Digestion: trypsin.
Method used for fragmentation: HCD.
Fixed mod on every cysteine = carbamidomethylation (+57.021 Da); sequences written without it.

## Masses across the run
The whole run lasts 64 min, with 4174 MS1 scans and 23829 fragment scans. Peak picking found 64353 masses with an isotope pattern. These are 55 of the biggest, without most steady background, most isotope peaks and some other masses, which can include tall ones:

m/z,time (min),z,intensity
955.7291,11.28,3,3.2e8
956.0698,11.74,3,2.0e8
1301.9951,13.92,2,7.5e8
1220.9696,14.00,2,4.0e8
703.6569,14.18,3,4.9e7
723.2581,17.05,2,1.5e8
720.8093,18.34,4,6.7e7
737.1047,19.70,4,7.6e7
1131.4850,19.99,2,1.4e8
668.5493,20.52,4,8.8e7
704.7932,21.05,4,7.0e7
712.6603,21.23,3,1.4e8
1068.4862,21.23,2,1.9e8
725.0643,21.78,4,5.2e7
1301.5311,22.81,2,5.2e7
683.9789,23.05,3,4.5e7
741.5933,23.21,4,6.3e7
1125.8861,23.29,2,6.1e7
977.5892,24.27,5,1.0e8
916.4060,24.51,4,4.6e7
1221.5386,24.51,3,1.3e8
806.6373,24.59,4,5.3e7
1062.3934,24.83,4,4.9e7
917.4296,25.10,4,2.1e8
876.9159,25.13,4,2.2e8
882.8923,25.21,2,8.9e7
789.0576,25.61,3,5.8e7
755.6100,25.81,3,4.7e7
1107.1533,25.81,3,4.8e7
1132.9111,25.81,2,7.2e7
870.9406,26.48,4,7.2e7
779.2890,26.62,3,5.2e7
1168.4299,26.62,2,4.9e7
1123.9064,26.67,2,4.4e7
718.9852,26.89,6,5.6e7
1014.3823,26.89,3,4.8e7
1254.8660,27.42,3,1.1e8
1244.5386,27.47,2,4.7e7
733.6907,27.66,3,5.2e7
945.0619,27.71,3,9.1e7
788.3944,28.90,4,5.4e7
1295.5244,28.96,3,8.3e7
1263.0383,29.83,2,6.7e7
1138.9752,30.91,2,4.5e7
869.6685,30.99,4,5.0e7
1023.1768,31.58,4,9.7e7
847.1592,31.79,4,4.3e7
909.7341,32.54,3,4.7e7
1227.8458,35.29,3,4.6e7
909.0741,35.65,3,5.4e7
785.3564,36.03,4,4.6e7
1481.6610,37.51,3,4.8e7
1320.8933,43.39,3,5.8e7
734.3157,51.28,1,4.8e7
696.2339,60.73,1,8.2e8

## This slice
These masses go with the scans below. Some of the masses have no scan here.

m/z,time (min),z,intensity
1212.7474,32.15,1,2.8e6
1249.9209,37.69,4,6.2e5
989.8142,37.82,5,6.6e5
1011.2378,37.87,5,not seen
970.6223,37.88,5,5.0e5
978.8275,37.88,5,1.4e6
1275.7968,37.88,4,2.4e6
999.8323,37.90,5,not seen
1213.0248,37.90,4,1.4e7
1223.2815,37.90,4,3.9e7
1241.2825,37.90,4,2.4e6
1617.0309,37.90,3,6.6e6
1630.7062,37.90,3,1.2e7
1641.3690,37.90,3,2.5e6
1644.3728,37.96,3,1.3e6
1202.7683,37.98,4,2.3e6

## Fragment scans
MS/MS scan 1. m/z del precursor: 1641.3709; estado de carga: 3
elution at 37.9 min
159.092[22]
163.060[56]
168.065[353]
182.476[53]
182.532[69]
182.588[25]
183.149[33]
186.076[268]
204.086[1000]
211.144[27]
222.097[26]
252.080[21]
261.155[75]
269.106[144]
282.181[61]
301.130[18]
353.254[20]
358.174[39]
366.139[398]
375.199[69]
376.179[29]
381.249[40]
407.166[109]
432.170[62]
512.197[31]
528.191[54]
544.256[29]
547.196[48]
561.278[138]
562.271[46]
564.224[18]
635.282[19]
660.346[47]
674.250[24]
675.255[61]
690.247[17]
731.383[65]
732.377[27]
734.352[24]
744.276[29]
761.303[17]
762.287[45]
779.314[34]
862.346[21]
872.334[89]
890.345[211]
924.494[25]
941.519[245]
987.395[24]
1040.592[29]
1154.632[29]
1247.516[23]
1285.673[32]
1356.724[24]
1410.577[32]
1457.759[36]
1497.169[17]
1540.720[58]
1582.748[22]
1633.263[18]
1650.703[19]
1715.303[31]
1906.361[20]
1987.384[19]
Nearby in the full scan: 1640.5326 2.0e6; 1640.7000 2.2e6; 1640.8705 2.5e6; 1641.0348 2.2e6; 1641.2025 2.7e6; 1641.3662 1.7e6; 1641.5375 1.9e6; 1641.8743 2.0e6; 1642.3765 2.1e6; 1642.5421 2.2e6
What each peak is: 261.155 (y3 +GGK) | 375.199 (y4 +N) | 561.278 (y5 +W) | 660.346 (y6 +V) | 731.383 (y7 +A) | 941.519 (y9 +PI) | 1040.592 (y10 +V) | 1154.632 (y11 +N) | 1285.673 (y12 +M) | 1457.759 (y14 +TA) | 269.106 (b2 +MH) | 432.170 (b3 +Y) | 547.196 (b4 +D) | 675.255 (b5 +Q) | 762.287 (b6 +S) | 890.345 (b7 +Q) | 987.395 (b8 +P) | 1247.516 (b10 +PY) | 1410.577 (b11 +Y) | 358.174 (y4-NH3) | 544.256 (y5-NH3) | 924.494 (y9-NH3) | 744.276 (b6-H2O) | 872.334 (b7-H2O) | 862.346 (a7) | 168.065 (HexNAc-2H2O) | 186.076 (HexNAc-H2O) | 204.086 (HexNAc) | 366.139 (HexHexNAc) | 512.197 (HexHexNAcFuc) | 528.191 (Hex2HexNAc) | 1540.720 (Y0++) | 1715.303 (Y1+Fuc++) | 183.149 (internal PI-CO) | 211.144 (internal PI) | 282.181 (internal PIA) | 301.130 (internal HY) | 381.249 (internal VPIA) | 635.282 (internal PPYYN) | 734.352 (internal PPYYNV) | 159.092 (imm W)
Likeliest peptide: MHYDQSQPPYYNVTAMNVPIAVWNGGK plus an N-glycan near 1841 Da; its composition is open, taking the precursor as the M+1 isotope peak [0.90]

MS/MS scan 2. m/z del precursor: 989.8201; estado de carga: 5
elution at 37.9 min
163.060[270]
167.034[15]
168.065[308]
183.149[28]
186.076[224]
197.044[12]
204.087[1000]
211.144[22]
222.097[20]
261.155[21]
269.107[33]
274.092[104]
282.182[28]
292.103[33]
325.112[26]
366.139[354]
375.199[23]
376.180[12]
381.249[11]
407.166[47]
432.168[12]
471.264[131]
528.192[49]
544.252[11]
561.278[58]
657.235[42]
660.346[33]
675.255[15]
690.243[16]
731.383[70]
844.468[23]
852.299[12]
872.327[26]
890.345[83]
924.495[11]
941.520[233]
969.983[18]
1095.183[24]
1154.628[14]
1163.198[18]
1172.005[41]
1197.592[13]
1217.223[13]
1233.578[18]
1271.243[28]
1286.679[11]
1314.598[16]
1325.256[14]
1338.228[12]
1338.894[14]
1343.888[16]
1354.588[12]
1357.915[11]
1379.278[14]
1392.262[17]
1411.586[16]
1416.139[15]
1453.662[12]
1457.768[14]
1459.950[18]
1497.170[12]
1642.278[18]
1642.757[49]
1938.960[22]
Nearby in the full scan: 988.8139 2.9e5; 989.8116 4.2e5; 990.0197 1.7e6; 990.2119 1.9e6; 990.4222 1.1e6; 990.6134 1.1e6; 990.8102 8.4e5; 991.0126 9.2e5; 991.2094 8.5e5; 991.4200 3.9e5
What each peak is: none
Likeliest peptide: no confident match

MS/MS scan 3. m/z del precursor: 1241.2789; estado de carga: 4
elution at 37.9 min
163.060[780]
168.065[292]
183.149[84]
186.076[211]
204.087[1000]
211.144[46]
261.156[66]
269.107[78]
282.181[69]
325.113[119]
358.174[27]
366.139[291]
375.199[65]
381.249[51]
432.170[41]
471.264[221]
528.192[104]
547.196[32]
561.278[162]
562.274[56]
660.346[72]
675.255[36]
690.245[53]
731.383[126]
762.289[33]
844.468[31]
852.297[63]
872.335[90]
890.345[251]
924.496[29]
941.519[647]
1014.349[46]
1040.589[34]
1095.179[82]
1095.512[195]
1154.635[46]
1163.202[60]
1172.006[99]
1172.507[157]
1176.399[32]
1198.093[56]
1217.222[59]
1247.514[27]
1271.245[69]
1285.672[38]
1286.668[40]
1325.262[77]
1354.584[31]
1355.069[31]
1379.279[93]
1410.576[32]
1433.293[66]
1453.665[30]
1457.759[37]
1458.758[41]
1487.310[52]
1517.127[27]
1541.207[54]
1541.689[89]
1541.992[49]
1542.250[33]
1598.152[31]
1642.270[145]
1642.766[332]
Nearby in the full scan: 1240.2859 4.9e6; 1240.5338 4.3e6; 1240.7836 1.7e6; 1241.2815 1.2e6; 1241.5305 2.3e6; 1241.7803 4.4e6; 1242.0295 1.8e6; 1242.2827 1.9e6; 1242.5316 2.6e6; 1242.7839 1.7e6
What each peak is: none
Likeliest peptide: unassigned

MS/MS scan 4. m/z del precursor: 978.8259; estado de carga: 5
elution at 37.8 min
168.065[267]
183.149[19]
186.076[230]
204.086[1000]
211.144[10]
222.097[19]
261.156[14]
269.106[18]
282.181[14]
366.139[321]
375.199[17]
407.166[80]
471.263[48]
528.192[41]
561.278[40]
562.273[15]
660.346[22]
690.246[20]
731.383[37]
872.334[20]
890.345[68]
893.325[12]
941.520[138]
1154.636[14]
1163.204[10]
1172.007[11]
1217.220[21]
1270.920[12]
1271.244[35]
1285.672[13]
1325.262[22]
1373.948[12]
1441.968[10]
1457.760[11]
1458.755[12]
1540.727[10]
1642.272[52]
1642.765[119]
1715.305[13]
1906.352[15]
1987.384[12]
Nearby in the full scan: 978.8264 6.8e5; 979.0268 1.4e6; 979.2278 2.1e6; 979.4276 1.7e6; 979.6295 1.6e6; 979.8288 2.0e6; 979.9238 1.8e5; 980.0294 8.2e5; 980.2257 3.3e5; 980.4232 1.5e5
What each peak is: 261.156 (y3 +GGK) | 375.199 (y4 +N) | 561.278 (y5 +W) | 660.346 (y6 +V) | 731.383 (y7 +A) | 941.520 (y9 +PI) | 471.263 (y9++) | 1154.636 (y11 +NV) | 1285.672 (y12 +M) | 1457.760 (y14 +TA) | 269.106 (b2 +MH) | 890.345 (b7) | 872.334 (b7-H2O) | 168.065 (HexNAc-2H2O) | 186.076 (HexNAc-H2O) | 204.086 (HexNAc) | 366.139 (HexHexNAc) | 528.192 (Hex2HexNAc) | 1540.727 (Y0++) | 1642.272 (Y1++) | 1715.305 (Y1+Fuc++) | 183.149 (internal PI-CO) | 211.144 (internal PI) | 282.181 (internal PIA) | 1458.755 (y14 isotope) | 1642.765 (Y1++ isotope)
Likeliest peptide: MHYDQSQPPYYN[Glycan:HexNAc5Hex4Fuc1]VTAMNVPIAVWNGGK [0.90]

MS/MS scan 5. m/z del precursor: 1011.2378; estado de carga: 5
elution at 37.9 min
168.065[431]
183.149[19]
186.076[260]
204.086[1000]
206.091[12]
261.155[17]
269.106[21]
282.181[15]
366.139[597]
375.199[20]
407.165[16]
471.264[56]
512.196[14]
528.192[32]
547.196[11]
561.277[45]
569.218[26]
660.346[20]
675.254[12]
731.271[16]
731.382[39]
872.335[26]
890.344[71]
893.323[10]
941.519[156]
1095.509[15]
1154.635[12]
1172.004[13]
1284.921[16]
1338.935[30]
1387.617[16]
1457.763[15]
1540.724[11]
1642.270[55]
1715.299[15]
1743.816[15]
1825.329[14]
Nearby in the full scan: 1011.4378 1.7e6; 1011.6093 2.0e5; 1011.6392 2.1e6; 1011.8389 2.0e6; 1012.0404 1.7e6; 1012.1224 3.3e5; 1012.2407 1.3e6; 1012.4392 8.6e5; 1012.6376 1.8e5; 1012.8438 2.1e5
What each peak is: 261.155 (y3 +GGK) | 375.199 (y4 +N) | 561.277 (y5 +W) | 660.346 (y6 +V) | 731.382 (y7 +A) | 941.519 (y9 +PI) | 471.264 (y9++) | 1154.635 (y11 +NV) | 1457.763 (y14 +TAM) | 269.106 (b2 +MH) | 547.196 (b4 +YD) | 675.254 (b5 +Q) | 890.344 (b7 +SQ) | 872.335 (b7-H2O) | 168.065 (HexNAc-2H2O) | 186.076 (HexNAc-H2O) | 204.086 (HexNAc) | 366.139 (HexHexNAc) | 512.196 (HexHexNAcFuc) | 528.192 (Hex2HexNAc) | 1540.724 (Y0++) | 1642.270 (Y1++) | 1715.299 (Y1+Fuc++) | 1743.816 (Y2++) | 282.181 (internal PIA)
Likeliest peptide: MHYDQSQPPYYN[Glycan:HexNAc5Hex5Fuc1]VTAMNVPIAVWNGGK [0.90]

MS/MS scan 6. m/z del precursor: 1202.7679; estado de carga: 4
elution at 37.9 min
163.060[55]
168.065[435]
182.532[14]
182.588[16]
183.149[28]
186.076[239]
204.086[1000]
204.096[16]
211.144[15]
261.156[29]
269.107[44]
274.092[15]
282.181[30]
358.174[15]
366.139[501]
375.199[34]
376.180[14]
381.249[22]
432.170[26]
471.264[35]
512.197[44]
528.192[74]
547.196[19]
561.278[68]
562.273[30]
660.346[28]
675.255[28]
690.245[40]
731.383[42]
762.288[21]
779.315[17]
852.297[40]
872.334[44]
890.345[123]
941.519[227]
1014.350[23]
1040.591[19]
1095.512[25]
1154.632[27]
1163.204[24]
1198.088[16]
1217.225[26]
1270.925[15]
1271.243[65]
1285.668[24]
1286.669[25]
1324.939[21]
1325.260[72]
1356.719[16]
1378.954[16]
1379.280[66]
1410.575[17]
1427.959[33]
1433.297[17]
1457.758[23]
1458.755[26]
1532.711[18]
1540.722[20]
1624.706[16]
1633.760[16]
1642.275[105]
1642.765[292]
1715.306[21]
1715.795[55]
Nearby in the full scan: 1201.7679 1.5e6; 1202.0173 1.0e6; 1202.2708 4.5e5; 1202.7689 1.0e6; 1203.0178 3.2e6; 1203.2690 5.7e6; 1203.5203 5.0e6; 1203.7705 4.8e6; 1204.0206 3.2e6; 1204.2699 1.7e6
What each peak is: 261.156 (y3 +GGK) | 375.199 (y4 +N) | 561.278 (y5 +W) | 660.346 (y6 +V) | 731.383 (y7 +A) | 941.519 (y9 +PI) | 471.264 (y9++) | 1040.591 (y10 +V) | 1154.632 (y11 +N) | 1285.668 (y12 +M) | 1356.719 (y13 +A) | 1457.758 (y14 +T) | 269.107 (b2 +MH) | 432.170 (b3 +Y) | 547.196 (b4 +D) | 675.255 (b5 +Q) | 762.288 (b6 +S) | 890.345 (b7 +Q) | 1410.575 (b11) | 358.174 (y4-NH3) | 872.334 (b7-H2O) | 168.065 (HexNAc-2H2O) | 186.076 (HexNAc-H2O) | 204.086 (HexNAc) | 366.139 (HexHexNAc) | 512.197 (HexHexNAcFuc) | 528.192 (Hex2HexNAc) | 1540.722 (Y0++) | 1642.275 (Y1++) | 1715.306 (Y1+Fuc++) | 183.149 (internal PI-CO) | 211.144 (internal PI) | 282.181 (internal PIA) | 381.249 (internal VPIA) | 1286.669 (y12 isotope) | 1458.755 (y14 isotope) | 1642.765 (Y1++ isotope) | 1715.795 (Y1+Fuc++ isotope)
Likeliest peptide: MHYDQSQPPYYN[Glycan:HexNAc3Hex6Fuc1]VTAMNVPIAVWNGGK [0.90]

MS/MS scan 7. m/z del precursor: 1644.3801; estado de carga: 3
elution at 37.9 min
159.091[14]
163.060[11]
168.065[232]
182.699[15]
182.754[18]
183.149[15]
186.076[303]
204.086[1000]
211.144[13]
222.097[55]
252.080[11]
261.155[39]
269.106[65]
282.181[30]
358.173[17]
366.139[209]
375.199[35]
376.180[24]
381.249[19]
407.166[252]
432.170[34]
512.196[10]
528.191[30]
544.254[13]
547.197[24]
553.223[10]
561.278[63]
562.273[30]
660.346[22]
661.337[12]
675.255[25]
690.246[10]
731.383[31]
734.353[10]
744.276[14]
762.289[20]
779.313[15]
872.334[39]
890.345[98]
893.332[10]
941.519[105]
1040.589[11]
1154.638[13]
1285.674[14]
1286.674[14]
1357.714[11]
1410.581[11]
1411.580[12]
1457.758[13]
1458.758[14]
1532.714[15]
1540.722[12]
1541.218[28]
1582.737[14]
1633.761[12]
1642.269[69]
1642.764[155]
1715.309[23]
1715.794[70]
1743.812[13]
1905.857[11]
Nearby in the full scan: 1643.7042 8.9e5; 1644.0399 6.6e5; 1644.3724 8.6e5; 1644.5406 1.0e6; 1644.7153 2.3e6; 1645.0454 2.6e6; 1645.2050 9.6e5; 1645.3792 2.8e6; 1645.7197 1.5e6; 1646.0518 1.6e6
What each peak is: 261.155 (y3 +GGK) | 375.199 (y4 +N) | 561.278 (y5 +W) | 660.346 (y6 +V) | 731.383 (y7 +A) | 941.519 (y9 +PI) | 1040.589 (y10 +V) | 1154.638 (y11 +N) | 1285.674 (y12 +M) | 1457.758 (y14 +TA) | 269.106 (b2 +MH) | 432.170 (b3 +Y) | 547.197 (b4 +D) | 675.255 (b5 +Q) | 762.289 (b6 +S) | 890.345 (b7 +Q) | 1410.581 (b11) | 358.173 (y4-NH3) | 544.254 (y5-NH3) | 744.276 (b6-H2O) | 872.334 (b7-H2O) | 168.065 (HexNAc-2H2O) | 186.076 (HexNAc-H2O) | 204.086 (HexNAc) | 366.139 (HexHexNAc) | 512.196 (HexHexNAcFuc) | 528.191 (Hex2HexNAc) | 1540.722 (Y0++) | 1642.269 (Y1++) | 1743.812 (Y2++) | 1905.857 (Y4++) | 183.149 (internal PI-CO) | 211.144 (internal PI) | 282.181 (internal PIA) | 381.249 (internal VPIA) | 734.353 (internal PPYYNV) | 159.091 (imm W) | 1286.674 (y12 isotope) | 1411.580 (b11 isotope) | 1458.758 (y14 isotope) | 1541.218 (Y0++ isotope) | 1642.764 (Y1++ isotope)
Likeliest peptide: MHYDQSQPPYYN[Glycan:HexNAc6Hex3Fuc1]VTAMNVPIAVWNGGK [0.90]

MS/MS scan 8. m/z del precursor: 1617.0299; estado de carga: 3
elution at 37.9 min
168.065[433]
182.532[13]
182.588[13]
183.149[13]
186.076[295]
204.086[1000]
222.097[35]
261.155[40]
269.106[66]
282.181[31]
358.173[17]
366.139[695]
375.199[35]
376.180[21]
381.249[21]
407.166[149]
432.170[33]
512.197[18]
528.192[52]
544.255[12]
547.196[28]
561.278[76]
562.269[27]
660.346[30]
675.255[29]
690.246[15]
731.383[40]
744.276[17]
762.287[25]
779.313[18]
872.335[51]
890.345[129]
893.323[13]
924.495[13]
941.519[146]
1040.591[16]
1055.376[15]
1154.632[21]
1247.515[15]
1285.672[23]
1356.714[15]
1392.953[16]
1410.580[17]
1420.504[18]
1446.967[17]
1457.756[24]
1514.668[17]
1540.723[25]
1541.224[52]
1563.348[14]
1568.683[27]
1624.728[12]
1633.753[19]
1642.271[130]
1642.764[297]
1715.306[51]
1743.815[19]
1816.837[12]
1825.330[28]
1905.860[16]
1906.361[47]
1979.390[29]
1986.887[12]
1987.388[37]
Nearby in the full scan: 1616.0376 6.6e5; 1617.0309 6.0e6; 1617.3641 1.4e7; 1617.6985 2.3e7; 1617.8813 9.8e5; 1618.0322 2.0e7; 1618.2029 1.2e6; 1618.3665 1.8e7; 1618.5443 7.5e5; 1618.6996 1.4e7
What each peak is: 261.155 (y3 +GGK) | 375.199 (y4 +N) | 561.278 (y5 +W) | 660.346 (y6 +V) | 731.383 (y7 +A) | 941.519 (y9 +PI) | 1040.591 (y10 +V) | 1154.632 (y11 +N) | 1285.672 (y12 +M) | 1356.714 (y13 +A) | 1457.756 (y14 +T) | 269.106 (b2 +MH) | 432.170 (b3 +Y) | 547.196 (b4 +D) | 675.255 (b5 +Q) | 762.287 (b6 +S) | 890.345 (b7 +Q) | 1247.515 (b10 +PPY) | 1410.580 (b11 +Y) | 358.173 (y4-NH3) | 544.255 (y5-NH3) | 924.495 (y9-NH3) | 744.276 (b6-H2O) | 872.335 (b7-H2O) | 168.065 (HexNAc-2H2O) | 186.076 (HexNAc-H2O) | 204.086 (HexNAc) | 366.139 (HexHexNAc) | 512.197 (HexHexNAcFuc) | 528.192 (Hex2HexNAc) | 1540.723 (Y0++) | 1642.271 (Y1++) | 1715.306 (Y1+Fuc++) | 1743.815 (Y2++) | 1816.837 (Y2+Fuc++) | 1905.860 (Y4++) | 1986.887 (Y5++) | 282.181 (internal PIA) | 381.249 (internal VPIA) | 1541.224 (Y0++ isotope) | 1642.764 (Y1++ isotope) | 1906.361 (Y4++ isotope) | 1987.388 (Y5++ isotope)
Likeliest peptide: MHYDQSQPPYYN[Glycan:HexNAc4Hex5Fuc1]VTAMNVPIAVWNGGK [0.90]

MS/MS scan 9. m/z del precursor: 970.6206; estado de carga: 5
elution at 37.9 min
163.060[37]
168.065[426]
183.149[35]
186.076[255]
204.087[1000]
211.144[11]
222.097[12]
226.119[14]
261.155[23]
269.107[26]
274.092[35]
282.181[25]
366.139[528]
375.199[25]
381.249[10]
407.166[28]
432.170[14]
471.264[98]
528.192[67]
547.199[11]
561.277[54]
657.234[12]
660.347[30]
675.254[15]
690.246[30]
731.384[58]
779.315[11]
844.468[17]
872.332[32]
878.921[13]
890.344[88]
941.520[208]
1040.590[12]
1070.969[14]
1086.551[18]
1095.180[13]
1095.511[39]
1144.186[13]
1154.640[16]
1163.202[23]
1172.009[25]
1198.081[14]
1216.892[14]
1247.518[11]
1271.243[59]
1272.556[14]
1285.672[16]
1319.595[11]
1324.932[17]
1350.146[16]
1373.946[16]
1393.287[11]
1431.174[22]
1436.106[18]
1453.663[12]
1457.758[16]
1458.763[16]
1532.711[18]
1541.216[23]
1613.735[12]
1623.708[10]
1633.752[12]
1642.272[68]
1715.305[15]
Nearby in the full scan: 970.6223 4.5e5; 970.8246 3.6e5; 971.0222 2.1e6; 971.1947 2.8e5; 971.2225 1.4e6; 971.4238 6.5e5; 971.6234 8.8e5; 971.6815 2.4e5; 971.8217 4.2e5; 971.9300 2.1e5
What each peak is: 261.155 (y3 +GGK) | 375.199 (y4 +N) | 561.277 (y5 +W) | 660.347 (y6 +V) | 731.384 (y7 +A) | 844.468 (y8 +I) | 941.520 (y9 +P) | 471.264 (y9++) | 1040.590 (y10 +V) | 1154.640 (y11 +N) | 1285.672 (y12 +M) | 1457.758 (y14 +TA) | 269.107 (b2 +MH) | 432.170 (b3 +Y) | 547.199 (b4 +D) | 675.254 (b5 +Q) | 890.344 (b7 +SQ) | 1247.518 (b10 +PPY) | 872.332 (b7-H2O) | 168.065 (HexNAc-2H2O) | 186.076 (HexNAc-H2O) | 204.087 (HexNAc) | 366.139 (HexHexNAc) | 528.192 (Hex2HexNAc) | 1095.180 (Y1+++) | 1216.892 (Y3+++) | 1324.932 (Y5+++) | 1642.272 (Y1++) | 1715.305 (Y1+Fuc++) | 183.149 (internal PI-CO) | 211.144 (internal PI) | 226.119 (internal QP) | 282.181 (internal PIA) | 381.249 (internal VPIA) | 1095.511 (Y1+++ isotope) | 1458.763 (y14 isotope)
Likeliest peptide: MHYDQSQPPYYN[Glycan:HexNAc4Hex5Fuc1]VTAMNVPIAVWNGGK [0.90]

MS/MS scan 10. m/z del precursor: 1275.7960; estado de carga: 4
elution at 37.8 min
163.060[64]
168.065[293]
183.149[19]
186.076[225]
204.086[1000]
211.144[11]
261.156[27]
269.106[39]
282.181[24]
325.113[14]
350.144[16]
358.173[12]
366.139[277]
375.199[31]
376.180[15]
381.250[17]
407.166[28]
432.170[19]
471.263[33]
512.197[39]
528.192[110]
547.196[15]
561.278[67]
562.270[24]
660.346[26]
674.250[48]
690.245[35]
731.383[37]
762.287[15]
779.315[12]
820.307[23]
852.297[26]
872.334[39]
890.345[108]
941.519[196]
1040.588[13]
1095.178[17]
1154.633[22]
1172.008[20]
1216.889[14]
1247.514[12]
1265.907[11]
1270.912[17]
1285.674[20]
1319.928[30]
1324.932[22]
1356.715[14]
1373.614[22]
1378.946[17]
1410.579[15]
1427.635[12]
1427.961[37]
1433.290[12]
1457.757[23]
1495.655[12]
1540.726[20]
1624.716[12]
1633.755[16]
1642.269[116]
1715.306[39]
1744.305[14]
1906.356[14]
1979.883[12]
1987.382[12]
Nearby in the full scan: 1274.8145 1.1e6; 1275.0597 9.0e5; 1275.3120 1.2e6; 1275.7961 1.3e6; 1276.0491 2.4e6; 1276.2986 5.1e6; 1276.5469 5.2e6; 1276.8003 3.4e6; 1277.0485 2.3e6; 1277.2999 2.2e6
What each peak is: 261.156 (y3 +GGK) | 375.199 (y4 +N) | 561.278 (y5 +W) | 660.346 (y6 +V) | 731.383 (y7 +A) | 941.519 (y9 +PI) | 471.263 (y9++) | 1040.588 (y10 +V) | 1154.633 (y11 +N) | 1285.674 (y12 +M) | 1356.715 (y13 +A) | 1457.757 (y14 +T) | 269.106 (b2 +MH) | 432.170 (b3 +Y) | 547.196 (b4 +D) | 762.287 (b6 +QS) | 890.345 (b7 +Q) | 1247.514 (b10 +PPY) | 1410.579 (b11 +Y) | 358.173 (y4-NH3) | 872.334 (b7-H2O) | 168.065 (HexNAc-2H2O) | 186.076 (HexNAc-H2O) | 204.086 (HexNAc) | 366.139 (HexHexNAc) | 512.197 (HexHexNAcFuc) | 528.192 (Hex2HexNAc) | 1095.178 (Y1+++) | 1216.889 (Y3+++) | 1270.912 (Y4+++) | 1324.932 (Y5+++) | 1540.726 (Y0++) | 1642.269 (Y1++) | 183.149 (internal PI-CO) | 211.144 (internal PI) | 282.181 (internal PIA) | 381.250 (internal VPIA)
Likeliest peptide: MHYDQSQPPYYNVTAMNVPIAVWNGGK carrying about 2020 Da of N-glycan of unsettled composition [0.90]

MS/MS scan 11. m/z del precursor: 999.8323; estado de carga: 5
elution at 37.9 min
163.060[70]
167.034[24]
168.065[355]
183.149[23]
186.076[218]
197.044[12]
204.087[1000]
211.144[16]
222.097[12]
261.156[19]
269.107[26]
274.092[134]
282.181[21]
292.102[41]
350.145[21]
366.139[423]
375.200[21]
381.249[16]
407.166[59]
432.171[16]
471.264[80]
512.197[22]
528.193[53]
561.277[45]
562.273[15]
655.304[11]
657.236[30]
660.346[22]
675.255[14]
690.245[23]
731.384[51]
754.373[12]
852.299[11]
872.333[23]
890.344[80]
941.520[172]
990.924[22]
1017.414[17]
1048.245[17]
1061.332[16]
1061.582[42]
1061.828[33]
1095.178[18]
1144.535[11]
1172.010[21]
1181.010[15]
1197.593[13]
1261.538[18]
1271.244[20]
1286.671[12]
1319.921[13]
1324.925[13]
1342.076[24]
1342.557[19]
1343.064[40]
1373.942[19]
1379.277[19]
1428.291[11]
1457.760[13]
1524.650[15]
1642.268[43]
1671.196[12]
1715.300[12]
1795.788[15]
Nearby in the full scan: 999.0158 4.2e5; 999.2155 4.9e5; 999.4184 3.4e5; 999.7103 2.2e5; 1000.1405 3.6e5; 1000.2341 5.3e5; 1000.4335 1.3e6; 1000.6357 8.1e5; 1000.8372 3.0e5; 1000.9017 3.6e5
What each peak is: 261.156 (y3 +GGK) | 375.200 (y4 +N) | 561.277 (y5 +W) | 660.346 (y6 +V) | 731.384 (y7 +A) | 941.520 (y9 +PI) | 471.264 (y9++) | 1457.760 (y14) | 269.107 (b2 +MH) | 432.171 (b3 +Y) | 675.255 (b5 +DQ) | 890.344 (b7 +SQ) | 1795.788 (b15) | 872.333 (b7-H2O) | 168.065 (HexNAc-2H2O) | 186.076 (HexNAc-H2O) | 204.087 (HexNAc) | 366.139 (HexHexNAc) | 512.197 (HexHexNAcFuc) | 528.193 (Hex2HexNAc) | 1095.178 (Y1+++) | 1324.925 (Y5+++) | 1642.268 (Y1++) | 1715.300 (Y1+Fuc++) | 183.149 (internal PI-CO) | 211.144 (internal PI) | 282.181 (internal PIA) | 381.249 (internal VPIA)
Likeliest peptide: MHYDQSQPPYYNVTAMNVPIAVWNGGK, glycosylated (about 1915 Da of glycan, composition uncertain) [0.90]

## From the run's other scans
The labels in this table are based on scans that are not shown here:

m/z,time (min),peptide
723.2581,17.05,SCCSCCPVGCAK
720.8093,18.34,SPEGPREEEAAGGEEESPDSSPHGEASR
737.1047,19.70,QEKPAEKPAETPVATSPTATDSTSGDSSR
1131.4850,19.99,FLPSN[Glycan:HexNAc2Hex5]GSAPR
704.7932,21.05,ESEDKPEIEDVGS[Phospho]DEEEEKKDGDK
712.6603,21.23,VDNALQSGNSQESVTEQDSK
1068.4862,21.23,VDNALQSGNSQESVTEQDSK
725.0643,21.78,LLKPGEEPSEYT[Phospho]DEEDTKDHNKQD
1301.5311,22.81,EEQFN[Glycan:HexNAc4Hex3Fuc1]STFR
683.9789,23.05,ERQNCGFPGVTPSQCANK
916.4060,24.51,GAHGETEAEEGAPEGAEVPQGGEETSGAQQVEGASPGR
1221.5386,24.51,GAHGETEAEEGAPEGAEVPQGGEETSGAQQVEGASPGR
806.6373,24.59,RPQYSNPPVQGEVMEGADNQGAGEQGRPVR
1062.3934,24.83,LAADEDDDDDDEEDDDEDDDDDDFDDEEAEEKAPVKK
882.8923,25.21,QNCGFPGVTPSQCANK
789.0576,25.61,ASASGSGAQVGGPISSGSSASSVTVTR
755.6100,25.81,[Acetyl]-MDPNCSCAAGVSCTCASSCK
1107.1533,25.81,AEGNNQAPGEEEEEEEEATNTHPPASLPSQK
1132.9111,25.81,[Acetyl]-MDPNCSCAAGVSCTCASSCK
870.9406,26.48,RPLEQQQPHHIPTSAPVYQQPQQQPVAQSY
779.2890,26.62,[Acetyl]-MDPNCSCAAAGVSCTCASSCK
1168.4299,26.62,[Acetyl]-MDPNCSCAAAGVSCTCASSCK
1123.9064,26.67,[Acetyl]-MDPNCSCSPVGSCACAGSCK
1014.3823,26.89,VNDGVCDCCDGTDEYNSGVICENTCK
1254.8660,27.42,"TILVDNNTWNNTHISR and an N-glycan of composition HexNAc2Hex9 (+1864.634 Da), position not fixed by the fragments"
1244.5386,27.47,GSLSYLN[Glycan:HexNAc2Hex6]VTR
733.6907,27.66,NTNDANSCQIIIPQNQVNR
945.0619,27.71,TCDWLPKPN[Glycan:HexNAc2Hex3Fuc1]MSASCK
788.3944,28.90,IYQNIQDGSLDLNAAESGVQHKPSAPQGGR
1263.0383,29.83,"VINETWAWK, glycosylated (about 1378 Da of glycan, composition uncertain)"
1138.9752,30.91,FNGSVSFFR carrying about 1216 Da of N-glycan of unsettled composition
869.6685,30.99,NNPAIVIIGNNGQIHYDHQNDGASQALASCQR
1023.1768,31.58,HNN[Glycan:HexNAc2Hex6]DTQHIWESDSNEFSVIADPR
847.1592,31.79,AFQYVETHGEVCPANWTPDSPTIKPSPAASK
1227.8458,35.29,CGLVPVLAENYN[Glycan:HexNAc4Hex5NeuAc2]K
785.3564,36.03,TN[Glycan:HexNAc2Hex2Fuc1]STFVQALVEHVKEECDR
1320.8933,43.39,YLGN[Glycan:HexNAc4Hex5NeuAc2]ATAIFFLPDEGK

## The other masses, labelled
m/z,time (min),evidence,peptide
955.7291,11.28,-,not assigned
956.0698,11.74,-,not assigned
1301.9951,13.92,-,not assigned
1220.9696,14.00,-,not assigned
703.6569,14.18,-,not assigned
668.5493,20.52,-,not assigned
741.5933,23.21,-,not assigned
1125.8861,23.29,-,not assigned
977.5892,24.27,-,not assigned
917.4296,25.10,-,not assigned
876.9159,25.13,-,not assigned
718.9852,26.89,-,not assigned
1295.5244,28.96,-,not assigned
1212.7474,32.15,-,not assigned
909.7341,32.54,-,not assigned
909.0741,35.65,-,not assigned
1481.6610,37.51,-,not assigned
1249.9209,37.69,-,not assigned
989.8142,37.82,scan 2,not assigned
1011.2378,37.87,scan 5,MHYDQSQPPYYN[Glycan:HexNAc5Hex5Fuc1]VTAMNVPIAVWNGGK
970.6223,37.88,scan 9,MHYDQSQPPYYN[Glycan:HexNAc4Hex5Fuc1]VTAMNVPIAVWNGGK
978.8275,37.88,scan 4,MHYDQSQPPYYN[Glycan:HexNAc5Hex4Fuc1]VTAMNVPIAVWNGGK
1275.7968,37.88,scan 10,MHYDQSQPPYYNVTAMNVPIAVWNGGK carrying about 2020 Da of N-glycan of unsettled composition
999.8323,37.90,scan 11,"MHYDQSQPPYYNVTAMNVPIAVWNGGK with an N-glycan of about 1915 Da, composition not settled"
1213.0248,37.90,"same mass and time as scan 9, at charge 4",MHYDQSQPPYYN[Glycan:HexNAc4Hex5Fuc1]VTAMNVPIAVWNGGK
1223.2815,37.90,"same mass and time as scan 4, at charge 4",MHYDQSQPPYYN[Glycan:HexNAc5Hex4Fuc1]VTAMNVPIAVWNGGK
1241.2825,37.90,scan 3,not assigned
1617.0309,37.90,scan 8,MHYDQSQPPYYN[Glycan:HexNAc4Hex5Fuc1]VTAMNVPIAVWNGGK
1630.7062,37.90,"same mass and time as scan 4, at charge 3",MHYDQSQPPYYN[Glycan:HexNAc5Hex4Fuc1]VTAMNVPIAVWNGGK
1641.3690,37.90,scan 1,"MHYDQSQPPYYNVTAMNVPIAVWNGGK carrying about 1841 Da of N-glycan of unsettled composition, taking the precursor as the M+1 isotope peak"
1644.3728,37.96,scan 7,MHYDQSQPPYYN[Glycan:HexNAc6Hex3Fuc1]VTAMNVPIAVWNGGK
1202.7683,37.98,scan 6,MHYDQSQPPYYN[Glycan:HexNAc3Hex6Fuc1]VTAMNVPIAVWNGGK
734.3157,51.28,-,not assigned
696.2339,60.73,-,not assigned